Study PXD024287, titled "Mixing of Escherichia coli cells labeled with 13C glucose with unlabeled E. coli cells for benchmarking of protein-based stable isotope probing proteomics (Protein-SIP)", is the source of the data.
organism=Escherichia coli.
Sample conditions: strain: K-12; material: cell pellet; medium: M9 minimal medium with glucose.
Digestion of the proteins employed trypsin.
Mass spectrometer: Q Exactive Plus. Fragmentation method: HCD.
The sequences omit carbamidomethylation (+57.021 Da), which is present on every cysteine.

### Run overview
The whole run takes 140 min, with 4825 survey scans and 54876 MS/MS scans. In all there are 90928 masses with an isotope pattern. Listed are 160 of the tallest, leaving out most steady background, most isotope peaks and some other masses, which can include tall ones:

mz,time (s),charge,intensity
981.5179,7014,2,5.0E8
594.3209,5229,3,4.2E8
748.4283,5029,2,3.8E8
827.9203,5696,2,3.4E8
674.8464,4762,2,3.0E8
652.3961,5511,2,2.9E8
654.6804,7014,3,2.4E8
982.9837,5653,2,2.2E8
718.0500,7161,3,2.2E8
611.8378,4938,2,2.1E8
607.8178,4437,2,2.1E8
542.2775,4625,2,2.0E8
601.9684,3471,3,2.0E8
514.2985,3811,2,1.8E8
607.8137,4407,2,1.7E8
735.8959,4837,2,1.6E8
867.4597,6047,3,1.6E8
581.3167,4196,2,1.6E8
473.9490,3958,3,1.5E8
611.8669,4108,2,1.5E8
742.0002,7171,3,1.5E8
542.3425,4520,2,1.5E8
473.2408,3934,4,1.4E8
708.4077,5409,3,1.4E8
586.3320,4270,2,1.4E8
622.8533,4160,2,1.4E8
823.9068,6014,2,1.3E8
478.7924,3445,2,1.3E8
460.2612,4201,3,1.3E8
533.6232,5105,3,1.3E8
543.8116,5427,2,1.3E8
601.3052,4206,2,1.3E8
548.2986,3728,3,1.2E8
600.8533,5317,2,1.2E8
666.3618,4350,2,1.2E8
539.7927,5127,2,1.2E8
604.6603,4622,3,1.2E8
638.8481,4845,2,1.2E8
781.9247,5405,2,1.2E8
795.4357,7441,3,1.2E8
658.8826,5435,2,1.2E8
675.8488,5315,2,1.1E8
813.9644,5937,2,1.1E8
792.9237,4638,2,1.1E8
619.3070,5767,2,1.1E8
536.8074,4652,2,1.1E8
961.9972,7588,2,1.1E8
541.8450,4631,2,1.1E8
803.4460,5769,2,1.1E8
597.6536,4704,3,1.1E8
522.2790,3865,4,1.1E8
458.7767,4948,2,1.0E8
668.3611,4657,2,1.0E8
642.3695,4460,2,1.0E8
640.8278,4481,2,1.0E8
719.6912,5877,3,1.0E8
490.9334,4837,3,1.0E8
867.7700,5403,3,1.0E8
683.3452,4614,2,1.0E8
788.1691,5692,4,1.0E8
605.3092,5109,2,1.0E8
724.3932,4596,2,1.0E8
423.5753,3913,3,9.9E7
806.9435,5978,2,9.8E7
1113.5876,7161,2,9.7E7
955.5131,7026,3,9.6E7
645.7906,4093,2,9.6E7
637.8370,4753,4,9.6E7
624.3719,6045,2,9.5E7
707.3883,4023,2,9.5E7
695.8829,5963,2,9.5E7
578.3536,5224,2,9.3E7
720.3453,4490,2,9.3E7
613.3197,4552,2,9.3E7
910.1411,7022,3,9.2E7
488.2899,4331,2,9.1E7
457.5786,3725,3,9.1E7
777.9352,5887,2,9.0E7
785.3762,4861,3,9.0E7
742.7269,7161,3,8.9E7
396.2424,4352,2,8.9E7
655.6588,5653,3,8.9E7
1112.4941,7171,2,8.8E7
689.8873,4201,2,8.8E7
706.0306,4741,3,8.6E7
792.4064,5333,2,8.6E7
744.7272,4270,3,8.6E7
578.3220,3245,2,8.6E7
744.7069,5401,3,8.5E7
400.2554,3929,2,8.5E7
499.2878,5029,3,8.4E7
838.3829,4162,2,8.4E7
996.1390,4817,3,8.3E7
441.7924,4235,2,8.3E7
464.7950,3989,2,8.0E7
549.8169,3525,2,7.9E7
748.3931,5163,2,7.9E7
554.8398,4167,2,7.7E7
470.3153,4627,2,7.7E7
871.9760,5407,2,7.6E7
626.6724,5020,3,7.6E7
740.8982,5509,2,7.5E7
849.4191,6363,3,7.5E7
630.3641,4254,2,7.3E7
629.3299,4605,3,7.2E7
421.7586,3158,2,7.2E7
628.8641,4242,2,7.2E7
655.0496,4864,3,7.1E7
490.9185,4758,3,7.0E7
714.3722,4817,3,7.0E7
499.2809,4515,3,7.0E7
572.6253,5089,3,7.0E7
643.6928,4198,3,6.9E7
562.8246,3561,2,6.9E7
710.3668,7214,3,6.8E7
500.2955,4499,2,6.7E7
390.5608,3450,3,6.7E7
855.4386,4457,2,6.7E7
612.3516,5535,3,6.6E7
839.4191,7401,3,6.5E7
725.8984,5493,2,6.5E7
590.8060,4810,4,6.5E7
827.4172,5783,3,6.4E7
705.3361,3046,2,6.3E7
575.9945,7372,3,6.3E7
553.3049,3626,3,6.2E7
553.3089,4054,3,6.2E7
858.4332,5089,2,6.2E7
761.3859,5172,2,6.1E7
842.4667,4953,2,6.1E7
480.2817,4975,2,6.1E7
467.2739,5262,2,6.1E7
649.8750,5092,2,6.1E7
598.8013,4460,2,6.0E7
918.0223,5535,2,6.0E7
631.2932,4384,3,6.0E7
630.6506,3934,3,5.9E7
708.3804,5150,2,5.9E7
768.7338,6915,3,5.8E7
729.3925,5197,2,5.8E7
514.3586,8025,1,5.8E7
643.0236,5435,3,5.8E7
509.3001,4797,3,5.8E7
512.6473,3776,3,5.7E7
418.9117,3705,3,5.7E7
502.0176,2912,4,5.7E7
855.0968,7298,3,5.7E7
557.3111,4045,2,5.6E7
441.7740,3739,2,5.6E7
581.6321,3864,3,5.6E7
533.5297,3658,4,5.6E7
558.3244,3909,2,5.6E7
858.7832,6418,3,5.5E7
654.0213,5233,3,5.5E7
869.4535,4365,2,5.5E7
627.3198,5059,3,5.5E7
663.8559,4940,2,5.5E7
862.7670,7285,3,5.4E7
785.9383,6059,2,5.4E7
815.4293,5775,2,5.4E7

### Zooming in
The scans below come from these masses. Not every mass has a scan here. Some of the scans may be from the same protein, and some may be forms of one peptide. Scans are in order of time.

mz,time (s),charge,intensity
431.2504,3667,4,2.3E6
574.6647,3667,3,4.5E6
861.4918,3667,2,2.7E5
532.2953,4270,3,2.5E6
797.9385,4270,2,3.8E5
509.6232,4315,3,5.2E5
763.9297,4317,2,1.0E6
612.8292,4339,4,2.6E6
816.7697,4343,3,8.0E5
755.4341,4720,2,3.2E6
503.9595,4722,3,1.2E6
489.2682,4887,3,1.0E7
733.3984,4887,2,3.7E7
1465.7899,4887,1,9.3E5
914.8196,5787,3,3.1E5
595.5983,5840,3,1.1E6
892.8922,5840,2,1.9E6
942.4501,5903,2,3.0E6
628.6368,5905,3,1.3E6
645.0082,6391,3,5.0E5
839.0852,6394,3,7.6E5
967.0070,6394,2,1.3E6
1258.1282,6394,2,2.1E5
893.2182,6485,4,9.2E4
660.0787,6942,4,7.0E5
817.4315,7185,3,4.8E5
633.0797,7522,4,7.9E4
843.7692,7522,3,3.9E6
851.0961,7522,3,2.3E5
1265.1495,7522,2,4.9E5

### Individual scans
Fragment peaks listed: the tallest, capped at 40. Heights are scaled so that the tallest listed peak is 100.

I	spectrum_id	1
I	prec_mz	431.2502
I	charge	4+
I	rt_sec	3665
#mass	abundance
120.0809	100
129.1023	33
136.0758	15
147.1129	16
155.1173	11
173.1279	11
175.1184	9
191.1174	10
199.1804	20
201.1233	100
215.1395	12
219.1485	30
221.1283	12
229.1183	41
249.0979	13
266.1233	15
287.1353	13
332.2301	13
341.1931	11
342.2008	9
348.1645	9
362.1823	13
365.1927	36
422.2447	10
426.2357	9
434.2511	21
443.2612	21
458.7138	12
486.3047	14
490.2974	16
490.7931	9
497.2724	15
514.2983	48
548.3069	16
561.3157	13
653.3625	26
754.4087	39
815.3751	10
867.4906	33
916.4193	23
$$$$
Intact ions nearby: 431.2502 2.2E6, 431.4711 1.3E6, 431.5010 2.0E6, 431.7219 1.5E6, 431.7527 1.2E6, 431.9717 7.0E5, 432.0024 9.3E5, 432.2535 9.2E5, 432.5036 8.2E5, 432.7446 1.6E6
Interpretation: KVSQALDILTYTNKK 0.99
Ions assigned:
129.10: y1-H2O
136.08: imm. Y
147.11: y1
287.14: SQA internal
342.20: LDI internal
426.24: b4-NH3
434.25: y7 2+
443.26: b4
486.30: a5
490.30: y4
490.79: y8 2+
497.27: b5-NH3
514.30: b5
548.31: y9 2+
653.36: y5
754.41: y6
867.49: y7

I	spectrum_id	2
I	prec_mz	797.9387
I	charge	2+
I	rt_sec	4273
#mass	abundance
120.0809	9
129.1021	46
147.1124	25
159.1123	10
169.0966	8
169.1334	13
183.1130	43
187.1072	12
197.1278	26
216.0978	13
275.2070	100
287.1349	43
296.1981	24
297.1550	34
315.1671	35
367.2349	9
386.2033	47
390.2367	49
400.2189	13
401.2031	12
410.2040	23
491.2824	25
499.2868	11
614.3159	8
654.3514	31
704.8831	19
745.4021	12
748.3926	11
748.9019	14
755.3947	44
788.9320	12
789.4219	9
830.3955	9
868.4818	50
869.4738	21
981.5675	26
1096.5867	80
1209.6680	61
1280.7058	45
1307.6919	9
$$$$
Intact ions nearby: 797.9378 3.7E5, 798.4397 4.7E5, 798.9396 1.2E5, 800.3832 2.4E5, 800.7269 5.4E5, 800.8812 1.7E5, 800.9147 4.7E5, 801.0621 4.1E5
Interpretation: VSQALDILTYTN(+0.98)KK 0.99
Ions assigned:
129.10: y1-H2O
147.11: y1
159.11: a2
169.10: b2-H2O
187.11: b2
216.10: SQ internal
275.21: y2
287.13: SQA internal
297.16: b3-H2O
315.17: b3
386.20: b4
390.24: y3
400.22: SQAL internal
491.28: y4
499.29: b5
614.32: b6
654.35: y5
704.88: y12 2+
748.39: y13 2+
755.39: y6
788.93: parent-H2O 2+
789.42: parent-NH3 2+
868.48: y7
981.57: y8
1096.59: y9
1209.67: y10
1280.71: y11

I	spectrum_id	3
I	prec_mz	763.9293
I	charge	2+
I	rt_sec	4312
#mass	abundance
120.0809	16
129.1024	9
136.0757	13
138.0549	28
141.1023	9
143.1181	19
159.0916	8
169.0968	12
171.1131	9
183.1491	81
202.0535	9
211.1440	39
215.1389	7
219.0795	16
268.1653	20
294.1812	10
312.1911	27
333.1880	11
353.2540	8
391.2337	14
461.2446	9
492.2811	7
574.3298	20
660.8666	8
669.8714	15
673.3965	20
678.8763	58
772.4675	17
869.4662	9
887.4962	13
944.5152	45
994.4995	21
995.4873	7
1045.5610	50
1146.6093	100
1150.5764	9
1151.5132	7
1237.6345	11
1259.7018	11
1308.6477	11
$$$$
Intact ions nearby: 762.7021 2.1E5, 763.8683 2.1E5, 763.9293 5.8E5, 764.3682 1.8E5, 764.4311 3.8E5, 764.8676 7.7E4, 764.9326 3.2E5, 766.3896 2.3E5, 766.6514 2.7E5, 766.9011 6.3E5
Interpretation: VAPITTGDVVLQSAR 0.99
Ions assigned:
141.10: AP-CO internal
143.12: a2
169.10: AP internal
171.11: b2
183.15: PI-CO internal
211.14: PI internal
215.14: IT internal
268.17: b3
294.18: PIT-H2O internal
312.19: PIT internal
333.19: y3
461.24: y4
574.33: y5
669.87: y13-H2O 2+
673.40: y6
678.88: y13 2+
772.47: y7
887.50: y8
944.52: y9
1045.56: y10
1146.61: y11
1259.70: y12

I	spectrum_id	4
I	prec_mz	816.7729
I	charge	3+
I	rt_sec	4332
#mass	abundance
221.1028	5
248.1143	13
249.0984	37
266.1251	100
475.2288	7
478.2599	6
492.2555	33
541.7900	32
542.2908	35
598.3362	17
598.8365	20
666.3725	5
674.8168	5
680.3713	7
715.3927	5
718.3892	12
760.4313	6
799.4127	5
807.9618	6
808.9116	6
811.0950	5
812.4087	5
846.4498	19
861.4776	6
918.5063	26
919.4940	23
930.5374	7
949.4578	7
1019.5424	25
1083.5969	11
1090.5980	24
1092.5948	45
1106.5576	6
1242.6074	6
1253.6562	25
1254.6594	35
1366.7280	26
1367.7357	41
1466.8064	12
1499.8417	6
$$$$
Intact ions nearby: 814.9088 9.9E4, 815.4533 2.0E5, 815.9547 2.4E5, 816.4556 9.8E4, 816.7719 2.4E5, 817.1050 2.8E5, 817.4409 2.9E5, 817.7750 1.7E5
Interpretation: HQPLLEQHVLYATGTTGNLISR 0.99
Ions assigned:
248.11: b2-H2O
249.10: b2-NH3
266.13: b2
492.26: b8 2+
541.79: b9 2+
542.29: b9 2+ M+1
598.34: b10 2+
598.84: b10 2+ M+1
715.39: b12 2+
718.39: b6
760.43: y7
811.10: parent-NH3 3+
846.45: b7
861.48: y8
918.51: y9
1019.54: y10
1083.60: y20-NH3 2+
1090.60: y11
1253.66: y12
1254.66: y12 M+1
1366.73: y13
1367.74: y13 M+1

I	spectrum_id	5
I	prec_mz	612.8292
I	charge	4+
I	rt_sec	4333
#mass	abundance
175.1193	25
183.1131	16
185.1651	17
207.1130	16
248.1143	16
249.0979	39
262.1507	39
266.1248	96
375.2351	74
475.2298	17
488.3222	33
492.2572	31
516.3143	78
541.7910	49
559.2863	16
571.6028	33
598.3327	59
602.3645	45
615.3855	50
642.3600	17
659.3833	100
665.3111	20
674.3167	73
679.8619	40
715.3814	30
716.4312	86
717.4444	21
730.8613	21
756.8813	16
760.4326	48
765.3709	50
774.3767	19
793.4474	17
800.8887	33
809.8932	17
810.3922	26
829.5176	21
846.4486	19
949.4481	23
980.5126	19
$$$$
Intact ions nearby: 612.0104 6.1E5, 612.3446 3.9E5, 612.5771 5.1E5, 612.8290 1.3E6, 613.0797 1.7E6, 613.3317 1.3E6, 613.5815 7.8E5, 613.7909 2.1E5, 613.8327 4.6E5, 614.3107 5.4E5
The same neutral mass as scan 4, in a different charge state and at about the same time. Recurring here: that scan's b2, b7, b8 2+, b9 2+, b10 2+, b12 2+ and y7.
Interpretation: HQPLLEQHVLYATGTTGNLISR 0.99
Ions assigned:
175.12: y1
248.11: b2-H2O
249.10: b2-NH3
262.15: y2
266.12: b2
375.24: y3
488.32: y4
492.26: b8 2+
541.79: b9 2+
598.33: b10 2+
602.36: y5
642.36: y6-NH3
659.38: y6
679.86: b11 2+
715.38: b12 2+
760.43: y7
846.45: b7

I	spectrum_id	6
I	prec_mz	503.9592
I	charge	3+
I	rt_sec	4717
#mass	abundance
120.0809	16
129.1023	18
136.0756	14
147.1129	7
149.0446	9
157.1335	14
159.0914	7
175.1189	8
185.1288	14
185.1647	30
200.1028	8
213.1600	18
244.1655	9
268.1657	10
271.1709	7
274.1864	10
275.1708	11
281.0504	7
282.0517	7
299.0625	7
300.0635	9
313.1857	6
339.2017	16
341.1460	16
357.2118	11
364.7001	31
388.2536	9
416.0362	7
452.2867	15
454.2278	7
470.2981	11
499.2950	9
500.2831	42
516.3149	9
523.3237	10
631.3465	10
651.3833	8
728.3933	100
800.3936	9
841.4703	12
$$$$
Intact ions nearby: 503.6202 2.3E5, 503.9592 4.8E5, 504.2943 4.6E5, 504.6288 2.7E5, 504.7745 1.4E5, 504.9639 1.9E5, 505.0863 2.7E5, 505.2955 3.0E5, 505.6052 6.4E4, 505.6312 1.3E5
Interpretation: LAATIAQLPDQIGAK 0.99
Ions assigned:
129.10: y1-H2O
147.11: y1
157.13: a2
185.13: b2
200.10: AQ internal
275.17: y3
313.19: IAQ internal
339.20: b4-H2O
341.15: PDQ internal
357.21: b4
364.70: y7 2+
388.25: y4
452.29: b5-H2O
454.23: QLPD internal
470.30: b5
499.30: y5-NH3
516.31: y5
523.32: b6-H2O
631.35: y6
651.38: b7-H2O
728.39: y7
841.47: y8

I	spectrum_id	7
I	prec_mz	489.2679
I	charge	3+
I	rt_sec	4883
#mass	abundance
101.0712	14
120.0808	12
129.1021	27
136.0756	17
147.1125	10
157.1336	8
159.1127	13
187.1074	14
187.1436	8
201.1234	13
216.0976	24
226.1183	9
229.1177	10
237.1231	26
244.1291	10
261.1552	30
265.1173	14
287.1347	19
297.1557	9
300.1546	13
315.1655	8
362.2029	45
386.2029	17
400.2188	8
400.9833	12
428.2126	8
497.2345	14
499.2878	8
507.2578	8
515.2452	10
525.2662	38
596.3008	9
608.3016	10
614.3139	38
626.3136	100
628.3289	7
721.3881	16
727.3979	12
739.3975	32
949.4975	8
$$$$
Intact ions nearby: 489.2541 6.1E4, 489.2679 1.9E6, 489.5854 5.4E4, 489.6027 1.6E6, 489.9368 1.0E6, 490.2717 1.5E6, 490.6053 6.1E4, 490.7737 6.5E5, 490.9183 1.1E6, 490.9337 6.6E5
Relative to scan 2, the neutral mass is about 129.08 Da lighter. The peaks in common include scan 2's b2, b3, b4, b5, b6 and y1. Shifted by that mass: that scan's y3 to 261.16 (y2 here), y4 to 362.20 (y3 here), y5 to 525.27 (y4 here), y6 to 626.31 (y5 here), y7 to 739.40 (y6 here).
Interpretation: VSQALDILTYTNK 0.99
Ions assigned:
101.07: imm. Q
129.10: y1-H2O
136.08: imm. Y
147.11: y1
159.11: a2
187.11: b2
201.12: LD-CO internal
216.10: SQ internal
229.12: LD internal
237.12: TY-CO internal
244.13: y2-NH3
261.16: y2
265.12: TY internal
287.13: SQA internal
297.16: b3-H2O
300.15: ALD internal
315.17: b3
362.20: y3
386.20: b4
400.22: SQAL internal
428.21: QALD internal
499.29: b5
507.26: y4-H2O
525.27: y4
596.30: b6-H2O
608.30: y5-H2O
614.31: b6
626.31: y5
721.39: y6-H2O
727.40: b7
739.40: y6
949.50: y8-H2O

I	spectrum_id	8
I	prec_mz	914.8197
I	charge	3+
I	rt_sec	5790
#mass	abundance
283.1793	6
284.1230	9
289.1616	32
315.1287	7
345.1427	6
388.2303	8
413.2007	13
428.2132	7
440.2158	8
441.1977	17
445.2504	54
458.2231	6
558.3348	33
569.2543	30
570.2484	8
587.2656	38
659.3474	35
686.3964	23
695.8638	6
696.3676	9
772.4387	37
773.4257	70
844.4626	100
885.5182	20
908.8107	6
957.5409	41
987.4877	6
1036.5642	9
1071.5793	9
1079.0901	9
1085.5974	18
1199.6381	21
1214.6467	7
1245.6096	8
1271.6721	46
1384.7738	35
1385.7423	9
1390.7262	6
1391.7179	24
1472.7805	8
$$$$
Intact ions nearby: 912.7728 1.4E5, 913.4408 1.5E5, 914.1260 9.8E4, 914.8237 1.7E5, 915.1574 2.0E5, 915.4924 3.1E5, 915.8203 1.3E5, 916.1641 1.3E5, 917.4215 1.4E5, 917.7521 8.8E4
Interpretation: QTDLEPGKYNVILGEQLASQLGVNR 0.99
Ions assigned:
284.12: EPG internal
289.16: y2
315.13: GEQ internal
345.14: b3
388.23: y3
428.21: LGEQ internal
440.22: b4-H2O
441.20: b4-NH3
445.25: y4
458.22: b4
558.33: y5
569.25: b5-H2O
587.27: b5
659.35: PGKYNV internal
686.40: y6
773.43: y7
844.46: y8
908.81: parent-H2O 3+
957.54: y9
1085.60: y10
1214.65: y11
1245.61: b11
1271.67: y12

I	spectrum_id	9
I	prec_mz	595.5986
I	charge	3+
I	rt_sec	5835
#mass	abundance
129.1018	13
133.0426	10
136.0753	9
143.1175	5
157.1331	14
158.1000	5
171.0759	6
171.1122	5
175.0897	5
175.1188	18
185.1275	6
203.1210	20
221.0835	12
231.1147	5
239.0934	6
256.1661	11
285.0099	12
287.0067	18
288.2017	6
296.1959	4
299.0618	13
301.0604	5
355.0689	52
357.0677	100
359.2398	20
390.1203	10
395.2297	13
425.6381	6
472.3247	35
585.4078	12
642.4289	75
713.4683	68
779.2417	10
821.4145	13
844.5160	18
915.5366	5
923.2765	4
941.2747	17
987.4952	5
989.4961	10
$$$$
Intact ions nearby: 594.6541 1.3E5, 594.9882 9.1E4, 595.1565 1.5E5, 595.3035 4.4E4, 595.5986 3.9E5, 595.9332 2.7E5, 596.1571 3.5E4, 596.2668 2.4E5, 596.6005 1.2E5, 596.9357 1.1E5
Interpretation: MDCSSECAMAGLLALR 0.99
Ions assigned:
133.04: imm. C(cam)
143.12: GL-CO internal
157.13: LA-CO internal
171.11: GL internal
175.12: y1
185.13: LA internal
288.20: y2
359.24: y3
472.32: y4
585.41: y5
642.43: y6
713.47: y7
844.52: y8
915.54: y9
923.28: b8-H2O
941.27: b8

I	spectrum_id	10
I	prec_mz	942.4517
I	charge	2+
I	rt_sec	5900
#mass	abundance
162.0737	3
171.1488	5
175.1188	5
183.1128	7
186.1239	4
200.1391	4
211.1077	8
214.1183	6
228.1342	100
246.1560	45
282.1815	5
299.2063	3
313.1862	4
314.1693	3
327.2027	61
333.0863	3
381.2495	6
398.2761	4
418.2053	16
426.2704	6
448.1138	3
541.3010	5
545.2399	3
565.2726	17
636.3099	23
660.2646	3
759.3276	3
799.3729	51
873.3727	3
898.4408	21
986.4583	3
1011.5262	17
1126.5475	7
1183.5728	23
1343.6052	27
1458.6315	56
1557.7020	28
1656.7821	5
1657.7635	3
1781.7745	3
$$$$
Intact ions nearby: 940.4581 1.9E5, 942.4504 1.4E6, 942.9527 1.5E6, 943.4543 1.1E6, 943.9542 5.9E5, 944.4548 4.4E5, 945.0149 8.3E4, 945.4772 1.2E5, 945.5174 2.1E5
Interpretation: LNVVDCGDLVYAFGDAR 0.99
Ions assigned:
175.12: y1
186.12: NV-CO internal
200.14: a2
211.11: b2-NH3
214.12: NV internal
228.13: b2
246.16: y2
299.21: a3
313.19: NVV internal
314.17: VVD internal
327.20: b3
333.09: DCG internal
398.28: a4
418.21: y4
426.27: b4
448.11: DCGD internal
541.30: b5
565.27: y5
636.31: y6
799.37: y7
873.37: b8
898.44: y8
986.46: b9
1011.53: y9
1126.55: y10
1183.57: y11
1343.61: y12
1458.63: y13
1557.70: y14
1656.78: y15

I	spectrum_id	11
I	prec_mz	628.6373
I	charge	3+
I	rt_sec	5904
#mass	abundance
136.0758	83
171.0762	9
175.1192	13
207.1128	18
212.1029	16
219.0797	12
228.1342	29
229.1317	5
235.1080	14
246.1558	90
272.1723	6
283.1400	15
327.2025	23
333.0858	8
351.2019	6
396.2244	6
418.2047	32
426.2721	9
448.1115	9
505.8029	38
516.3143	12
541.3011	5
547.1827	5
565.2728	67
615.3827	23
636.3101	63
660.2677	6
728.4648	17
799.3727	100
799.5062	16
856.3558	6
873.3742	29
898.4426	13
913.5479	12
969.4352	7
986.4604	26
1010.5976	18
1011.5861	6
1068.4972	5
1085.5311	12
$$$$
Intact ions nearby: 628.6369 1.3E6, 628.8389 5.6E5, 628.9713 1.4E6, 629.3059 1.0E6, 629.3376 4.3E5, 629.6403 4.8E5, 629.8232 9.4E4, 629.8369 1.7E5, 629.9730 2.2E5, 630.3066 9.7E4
Same neutral mass as scan 10, in a different charge state and at about the same time. Recurring here: scan 10's b9, y1, y2, y4, y5, y6, y7 and y8.
Interpretation: LNVVDCGDLVYAFGDAR 0.99
Ions assigned:
136.08: imm. Y
175.12: y1
207.11: YA-CO internal
228.13: b2
229.13: y2-NH3
235.11: YA internal
246.16: y2
283.14: y5 2+
327.20: b3
333.09: DCG internal
418.20: y4
426.27: b4
448.11: DCGD internal
541.30: b5
565.27: y5
636.31: y6
799.37: y7
856.36: b8-NH3
873.37: b8
898.44: y8
969.44: b9-NH3
986.46: b9
1068.50: b10-NH3
1085.53: b10

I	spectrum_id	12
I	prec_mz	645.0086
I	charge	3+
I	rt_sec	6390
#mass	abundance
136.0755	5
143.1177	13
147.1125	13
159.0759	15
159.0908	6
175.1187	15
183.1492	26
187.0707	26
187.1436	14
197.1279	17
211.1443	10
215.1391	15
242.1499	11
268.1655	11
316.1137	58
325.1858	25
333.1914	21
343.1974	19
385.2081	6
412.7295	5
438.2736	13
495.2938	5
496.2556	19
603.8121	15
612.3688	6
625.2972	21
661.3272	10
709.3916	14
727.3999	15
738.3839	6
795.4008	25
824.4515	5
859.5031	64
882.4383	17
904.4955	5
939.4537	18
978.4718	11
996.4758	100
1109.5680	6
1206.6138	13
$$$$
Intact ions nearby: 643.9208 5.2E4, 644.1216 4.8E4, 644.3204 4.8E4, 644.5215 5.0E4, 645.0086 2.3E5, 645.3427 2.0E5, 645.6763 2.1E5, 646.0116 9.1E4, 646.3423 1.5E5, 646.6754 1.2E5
Interpretation: AGLTLGVDPLGGSGIEYWK 0.99
Ions assigned:
136.08: imm. Y
147.11: y1
159.09: imm. W
183.15: PL-CO internal
187.14: LT-CO internal
197.13: LT-H2O internal
211.14: PL internal
215.14: LT internal
242.15: b3
268.17: PLG internal
325.19: b4-H2O
333.19: y2
343.20: b4
385.21: LGVD internal
438.27: b5-H2O
495.29: b6-H2O
496.26: y3
603.81: y11 2+
612.37: b7
625.30: y4
661.33: y12 2+
709.39: b8-H2O
727.40: b8
738.38: y5
795.40: y6
824.45: b9
882.44: y7
939.45: y8
978.47: y9-H2O
996.48: y9
1109.57: y10
1206.61: y11

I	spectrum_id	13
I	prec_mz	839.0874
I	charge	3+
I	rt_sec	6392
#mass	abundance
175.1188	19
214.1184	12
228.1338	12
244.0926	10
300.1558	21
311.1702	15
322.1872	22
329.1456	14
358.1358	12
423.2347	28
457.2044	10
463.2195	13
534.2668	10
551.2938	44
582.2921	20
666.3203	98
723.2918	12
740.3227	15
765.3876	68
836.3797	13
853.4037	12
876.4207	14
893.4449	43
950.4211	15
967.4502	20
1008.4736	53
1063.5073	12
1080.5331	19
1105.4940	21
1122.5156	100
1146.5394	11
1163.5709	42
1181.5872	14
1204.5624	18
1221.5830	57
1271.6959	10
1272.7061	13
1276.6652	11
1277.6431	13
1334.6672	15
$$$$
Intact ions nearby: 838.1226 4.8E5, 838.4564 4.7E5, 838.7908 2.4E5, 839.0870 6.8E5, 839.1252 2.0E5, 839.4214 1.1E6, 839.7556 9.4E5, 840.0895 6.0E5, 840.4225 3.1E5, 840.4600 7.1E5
Interpretation: IGEYYNLNLTIVNDQVDQTFR 0.99
Ions assigned:
175.12: y1
214.12: VN internal
228.13: NL internal
244.09: DQ internal
300.16: b3
322.19: y2
329.15: VND internal
358.14: NDQ internal
423.23: y3
457.20: VNDQ internal
463.22: b4
534.27: y4-NH3
551.29: y4
666.32: y5
723.29: b6-NH3
740.32: b6
765.39: y6
836.38: b7-NH3
853.40: b7
876.42: y7-NH3
893.44: y7
950.42: b8-NH3
967.45: b8
1008.47: y8
1063.51: b9-NH3
1080.53: b9
1105.49: y9-NH3
1122.52: y9
1163.57: b10-H2O
1181.59: b10
1204.56: y10-NH3
1221.58: y10
1276.67: b11-H2O
1277.64: b11-NH3
1334.67: y11

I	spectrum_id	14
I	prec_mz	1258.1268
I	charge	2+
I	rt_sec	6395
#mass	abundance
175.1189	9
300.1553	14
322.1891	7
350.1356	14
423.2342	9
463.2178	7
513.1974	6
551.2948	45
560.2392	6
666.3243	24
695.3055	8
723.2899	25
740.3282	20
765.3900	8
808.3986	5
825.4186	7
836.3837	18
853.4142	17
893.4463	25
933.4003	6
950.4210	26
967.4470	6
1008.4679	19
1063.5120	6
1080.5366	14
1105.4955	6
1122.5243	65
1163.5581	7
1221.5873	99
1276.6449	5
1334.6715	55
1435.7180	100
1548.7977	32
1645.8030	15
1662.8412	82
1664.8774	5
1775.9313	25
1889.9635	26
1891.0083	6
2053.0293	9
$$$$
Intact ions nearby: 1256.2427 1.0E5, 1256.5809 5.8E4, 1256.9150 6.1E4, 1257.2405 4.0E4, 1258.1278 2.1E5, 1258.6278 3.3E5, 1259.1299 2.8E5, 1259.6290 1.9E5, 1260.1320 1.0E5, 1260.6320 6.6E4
Same neutral mass as scan 13, in a different charge state and at about the same time. The peaks in common include scan 13's y4, y5, y6, y7, y8, y9, y10 and y11.
Interpretation: IGEYYNLNLTIVNDQVDQTFR 0.99
Ions assigned:
175.12: y1
300.16: b3
322.19: y2
350.14: GEY internal
423.23: y3
463.22: b4
513.20: GEYY internal
551.29: y4
666.32: y5
723.29: b6-NH3
740.33: b6
765.39: y6
825.42: a7
836.38: b7-NH3
853.41: b7
893.45: y7
950.42: b8-NH3
967.45: b8
1008.47: y8
1063.51: b9-NH3
1080.54: b9
1105.50: y9-NH3
1122.52: y9
1163.56: b10-H2O
1221.59: y10
1276.64: b11-H2O
1334.67: y11
1435.72: y12
1548.80: y13
1645.80: y14-NH3
1662.84: y14
1775.93: y15
1889.96: y16
2053.03: y17

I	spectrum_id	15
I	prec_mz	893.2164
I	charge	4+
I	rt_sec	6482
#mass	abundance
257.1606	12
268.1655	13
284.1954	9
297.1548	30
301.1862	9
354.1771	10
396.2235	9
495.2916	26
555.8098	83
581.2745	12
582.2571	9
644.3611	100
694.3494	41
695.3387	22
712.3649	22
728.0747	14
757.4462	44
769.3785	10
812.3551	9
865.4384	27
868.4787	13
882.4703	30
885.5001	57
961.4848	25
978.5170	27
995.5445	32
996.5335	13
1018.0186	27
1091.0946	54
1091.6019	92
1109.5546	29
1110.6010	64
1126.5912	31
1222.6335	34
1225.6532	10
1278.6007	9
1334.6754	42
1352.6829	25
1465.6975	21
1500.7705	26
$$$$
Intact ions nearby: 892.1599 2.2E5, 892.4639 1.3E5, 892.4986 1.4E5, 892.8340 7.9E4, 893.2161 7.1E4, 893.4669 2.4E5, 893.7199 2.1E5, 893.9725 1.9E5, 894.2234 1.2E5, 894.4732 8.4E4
Interpretation: ELQNNILGLMPQAILSSEHGSLNPQQLPETAVK 0.90
Ions assigned:
284.20: ILG internal
297.15: PQA internal
354.18: PQQ internal
555.81: y10 2+
581.27: b5-H2O
582.26: b5-NH3
644.36: y6
694.35: b6-H2O
695.34: b6-NH3
712.36: b6
757.45: y7
865.44: b8-NH3
868.48: y8-NH3
882.47: b8
885.50: y8
961.48: y18 2+
978.52: b9-NH3
995.54: b9
996.53: y9-NH3
1018.02: y19 2+
1109.55: b10-NH3
1110.60: y10
1126.59: b10
1222.63: y23 2+
1334.68: b12-NH3

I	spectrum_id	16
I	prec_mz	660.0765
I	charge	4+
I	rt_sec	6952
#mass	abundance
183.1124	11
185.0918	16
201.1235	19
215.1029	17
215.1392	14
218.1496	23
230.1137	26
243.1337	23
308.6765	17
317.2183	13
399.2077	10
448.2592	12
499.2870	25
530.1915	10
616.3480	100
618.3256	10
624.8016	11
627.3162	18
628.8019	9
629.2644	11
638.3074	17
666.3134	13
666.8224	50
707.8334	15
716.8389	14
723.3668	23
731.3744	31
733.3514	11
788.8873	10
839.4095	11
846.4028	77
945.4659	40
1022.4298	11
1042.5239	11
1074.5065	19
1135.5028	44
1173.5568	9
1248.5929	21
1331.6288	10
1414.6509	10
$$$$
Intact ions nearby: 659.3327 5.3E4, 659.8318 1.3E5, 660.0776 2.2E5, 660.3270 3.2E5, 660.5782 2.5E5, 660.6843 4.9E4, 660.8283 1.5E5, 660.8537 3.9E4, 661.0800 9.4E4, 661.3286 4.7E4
Interpretation: SAAYDFTHELLTTLEVDDPAMVAK 0.99
Ions assigned:
201.12: y2-NH3
215.10: VD internal
215.14: LT internal
218.15: y2
230.11: b3
243.13: EL internal
308.68: y6 2+
317.22: y3
399.21: PAMV internal
448.26: y4
616.35: y6
624.80: b11 2+
666.31: b12-H2O 2+
716.84: b13-H2O 2+
731.37: y7
846.40: y8
945.47: y9
1022.43: b9
1074.51: y10
1135.50: b10
1248.59: b11
1331.63: b12-H2O

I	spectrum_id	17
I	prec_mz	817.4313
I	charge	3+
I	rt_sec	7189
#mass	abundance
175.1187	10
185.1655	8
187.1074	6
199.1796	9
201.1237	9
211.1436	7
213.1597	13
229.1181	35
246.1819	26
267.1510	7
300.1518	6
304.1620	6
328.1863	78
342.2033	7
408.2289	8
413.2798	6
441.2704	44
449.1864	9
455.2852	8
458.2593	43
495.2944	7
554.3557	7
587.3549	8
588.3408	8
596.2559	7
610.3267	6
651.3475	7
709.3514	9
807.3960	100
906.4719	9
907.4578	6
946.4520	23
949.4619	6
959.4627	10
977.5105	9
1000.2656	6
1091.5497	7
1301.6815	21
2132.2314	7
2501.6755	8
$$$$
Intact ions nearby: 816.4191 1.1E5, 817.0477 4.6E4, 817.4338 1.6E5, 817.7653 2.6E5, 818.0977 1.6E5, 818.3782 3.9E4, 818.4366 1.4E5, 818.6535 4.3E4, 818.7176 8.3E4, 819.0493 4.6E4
Interpretation: IDVLIFFWDPLNAVPHDPDVK 0.99
Ions assigned:
185.17: VL-CO internal
201.12: a2
211.14: PL internal
213.16: VL internal
229.12: b2
246.18: y2
328.19: b3
408.23: IFF internal
441.27: b4
458.26: y4
495.29: PLNAV internal
554.36: b5
651.35: y12 2+
807.40: y7
906.47: y8
977.51: y9
1091.55: y10
1301.68: y12

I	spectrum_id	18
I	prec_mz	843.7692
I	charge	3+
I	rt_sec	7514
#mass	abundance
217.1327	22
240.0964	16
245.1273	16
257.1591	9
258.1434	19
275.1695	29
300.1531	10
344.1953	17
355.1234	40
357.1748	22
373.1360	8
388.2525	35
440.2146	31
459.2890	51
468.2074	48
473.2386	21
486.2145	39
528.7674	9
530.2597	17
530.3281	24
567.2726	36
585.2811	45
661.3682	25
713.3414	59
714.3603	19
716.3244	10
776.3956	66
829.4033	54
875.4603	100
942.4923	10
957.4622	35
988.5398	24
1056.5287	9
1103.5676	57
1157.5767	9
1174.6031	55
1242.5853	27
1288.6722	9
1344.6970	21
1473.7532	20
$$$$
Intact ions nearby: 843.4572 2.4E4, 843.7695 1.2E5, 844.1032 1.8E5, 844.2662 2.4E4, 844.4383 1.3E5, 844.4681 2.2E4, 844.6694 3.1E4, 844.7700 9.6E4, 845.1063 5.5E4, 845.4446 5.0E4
Interpretation: EQDLVQPFVEGLADIVDMAAIQK 0.99
Ions assigned:
217.13: PF-CO internal
240.10: b2-H2O
245.13: PF internal
257.16: y2-H2O
258.14: y2-NH3
275.17: y2
300.15: EGL internal
344.20: PFV internal
355.12: b3-H2O
357.17: QDL internal
373.14: b3
388.25: y3
459.29: y4
468.21: b4-H2O
473.24: PFVE internal
486.21: b4
530.26: PFVEG internal
530.33: y5
567.27: b5-H2O
585.28: b5
661.37: y6
713.34: b6
776.40: y7
875.46: y8
957.46: b8
988.54: y9
1056.53: b9
1103.57: y10
1157.58: y11-NH3
1174.60: y11
1242.59: b11
1344.70: y13
1473.75: y14

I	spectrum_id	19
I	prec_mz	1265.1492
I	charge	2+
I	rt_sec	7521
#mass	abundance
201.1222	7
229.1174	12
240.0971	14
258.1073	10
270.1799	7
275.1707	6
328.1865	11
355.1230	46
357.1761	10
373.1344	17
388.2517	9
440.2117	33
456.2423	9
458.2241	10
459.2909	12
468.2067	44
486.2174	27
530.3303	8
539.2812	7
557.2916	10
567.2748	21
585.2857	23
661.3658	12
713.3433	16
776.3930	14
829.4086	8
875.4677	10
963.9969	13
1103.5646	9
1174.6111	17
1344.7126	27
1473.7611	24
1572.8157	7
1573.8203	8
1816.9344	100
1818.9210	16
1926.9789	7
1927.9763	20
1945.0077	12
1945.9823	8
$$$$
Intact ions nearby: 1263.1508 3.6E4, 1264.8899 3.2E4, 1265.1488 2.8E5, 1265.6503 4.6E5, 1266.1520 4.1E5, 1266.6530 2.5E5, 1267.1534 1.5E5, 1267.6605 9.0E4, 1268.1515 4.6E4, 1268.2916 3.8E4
The same neutral mass as scan 18, in a different charge state and at about the same time. Shared peaks include scan 18's y5, y6, y7, y8, y10, y11, y13 and y14.
Interpretation: EQDLVQPFVEGLADIVDMAAIQK 0.99
Ions assigned:
201.12: DL-CO internal
229.12: DL internal
240.10: b2-H2O
258.11: b2
275.17: y2
328.19: DLV internal
355.12: b3-H2O
357.18: QDL internal
373.13: b3
388.25: y3
456.24: QDLV internal
458.22: a4
459.29: y4
468.21: b4-H2O
486.22: b4
530.33: y5
557.29: a5
567.27: b5-H2O
585.29: b5
661.37: y6
713.34: b6
776.39: y7
875.47: y8
964.00: y18-H2O 2+
1103.56: y10
1174.61: y11
1344.71: y13
1473.76: y14
1572.82: y15
1573.82: y15 M+1
1816.93: y17
1926.98: y18-H2O
1927.98: y18-NH3
1945.01: y18

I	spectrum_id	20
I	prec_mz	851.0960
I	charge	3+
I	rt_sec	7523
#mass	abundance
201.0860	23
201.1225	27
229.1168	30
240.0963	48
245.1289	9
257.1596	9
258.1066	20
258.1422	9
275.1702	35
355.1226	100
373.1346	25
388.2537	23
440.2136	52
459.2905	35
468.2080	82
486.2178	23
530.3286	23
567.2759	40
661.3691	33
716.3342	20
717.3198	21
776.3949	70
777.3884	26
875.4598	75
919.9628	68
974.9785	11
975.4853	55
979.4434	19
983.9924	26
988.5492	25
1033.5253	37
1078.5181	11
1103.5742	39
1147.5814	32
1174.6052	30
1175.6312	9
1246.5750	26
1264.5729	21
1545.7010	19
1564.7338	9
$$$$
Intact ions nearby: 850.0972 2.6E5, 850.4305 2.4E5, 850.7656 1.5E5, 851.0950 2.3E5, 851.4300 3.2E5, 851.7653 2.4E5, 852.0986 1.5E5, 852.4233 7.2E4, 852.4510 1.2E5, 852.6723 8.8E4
Interpretation: no reliable match

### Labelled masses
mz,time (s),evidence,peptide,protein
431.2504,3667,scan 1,KVSQALDILTYTNKK,rplV
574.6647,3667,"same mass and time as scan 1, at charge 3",KVSQALDILTYTNKK,rplV
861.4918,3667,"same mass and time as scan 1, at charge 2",KVSQALDILTYTNKK,rplV
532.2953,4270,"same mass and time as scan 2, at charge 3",VSQALDILTYTN(+0.98)KK,rplV
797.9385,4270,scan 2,VSQALDILTYTN(+0.98)KK,rplV
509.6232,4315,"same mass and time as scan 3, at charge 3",VAPITTGDVVLQSAR,lolC
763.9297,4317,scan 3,VAPITTGDVVLQSAR,lolC
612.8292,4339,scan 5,HQPLLEQHVLYATGTTGNLISR,mgsA
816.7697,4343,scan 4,HQPLLEQHVLYATGTTGNLISR,mgsA
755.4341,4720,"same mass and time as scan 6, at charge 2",LAATIAQLPDQIGAK,rbsB
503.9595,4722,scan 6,LAATIAQLPDQIGAK,rbsB
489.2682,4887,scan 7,VSQALDILTYTNK,rplV
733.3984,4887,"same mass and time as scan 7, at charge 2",VSQALDILTYTNK,rplV
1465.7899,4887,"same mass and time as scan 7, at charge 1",VSQALDILTYTNK,rplV
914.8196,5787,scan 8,QTDLEPGKYNVILGEQLASQLGVNR,lolC
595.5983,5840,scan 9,MDCSSECAMAGLLALR,pgm
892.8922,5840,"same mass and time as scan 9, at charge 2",MDCSSECAMAGLLALR,pgm
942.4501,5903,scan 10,LNVVDCGDLVYAFGDAR,speB
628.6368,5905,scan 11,LNVVDCGDLVYAFGDAR,speB
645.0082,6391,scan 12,AGLTLGVDPLGGSGIEYWK,pgm
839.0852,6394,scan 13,IGEYYNLNLTIVNDQVDQTFR,pgm
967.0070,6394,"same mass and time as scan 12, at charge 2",AGLTLGVDPLGGSGIEYWK,pgm
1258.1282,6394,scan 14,IGEYYNLNLTIVNDQVDQTFR,pgm
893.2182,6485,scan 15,ELQNNILGLMPQAILSSEHGSLNPQQLPETAVK,lolC
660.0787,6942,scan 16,SAAYDFTHELLTTLEVDDPAMVAK,yjdC
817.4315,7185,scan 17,IDVLIFFWDPLNAVPHDPDVK,mgsA
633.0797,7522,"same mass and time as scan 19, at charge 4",EQDLVQPFVEGLADIVDMAAIQK,pgm
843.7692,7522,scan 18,EQDLVQPFVEGLADIVDMAAIQK,pgm
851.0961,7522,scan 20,unlabelled,-
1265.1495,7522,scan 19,EQDLVQPFVEGLADIVDMAAIQK,pgm

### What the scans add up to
- Scans 1, 2 and 7: 3 peptides of Large ribosomal subunit protein uL22 (rplV, P61177). These scans cover residues 28-42 of its 110 residues.
- Scans 3, 8 and 15: 3 peptides of Lipoprotein-releasing system transmembrane protein LolC (lolC, P0ADC5). These scans cover residues 54-86, 93-107 and 134-158 of its 399 residues.
- Scans 4, 5 and 17: 2 peptides of Methylglyoxal synthase (mgsA, P0A732). These scans cover residues 33-54 and 83-103 of its 152 residues.
- Scans 9, 12, 13, 14, 18 and 19: 4 peptides of Phosphoglucomutase (pgm, P36938). These scans cover residues 204-245, 247-267 and 279-294 of its 546 residues.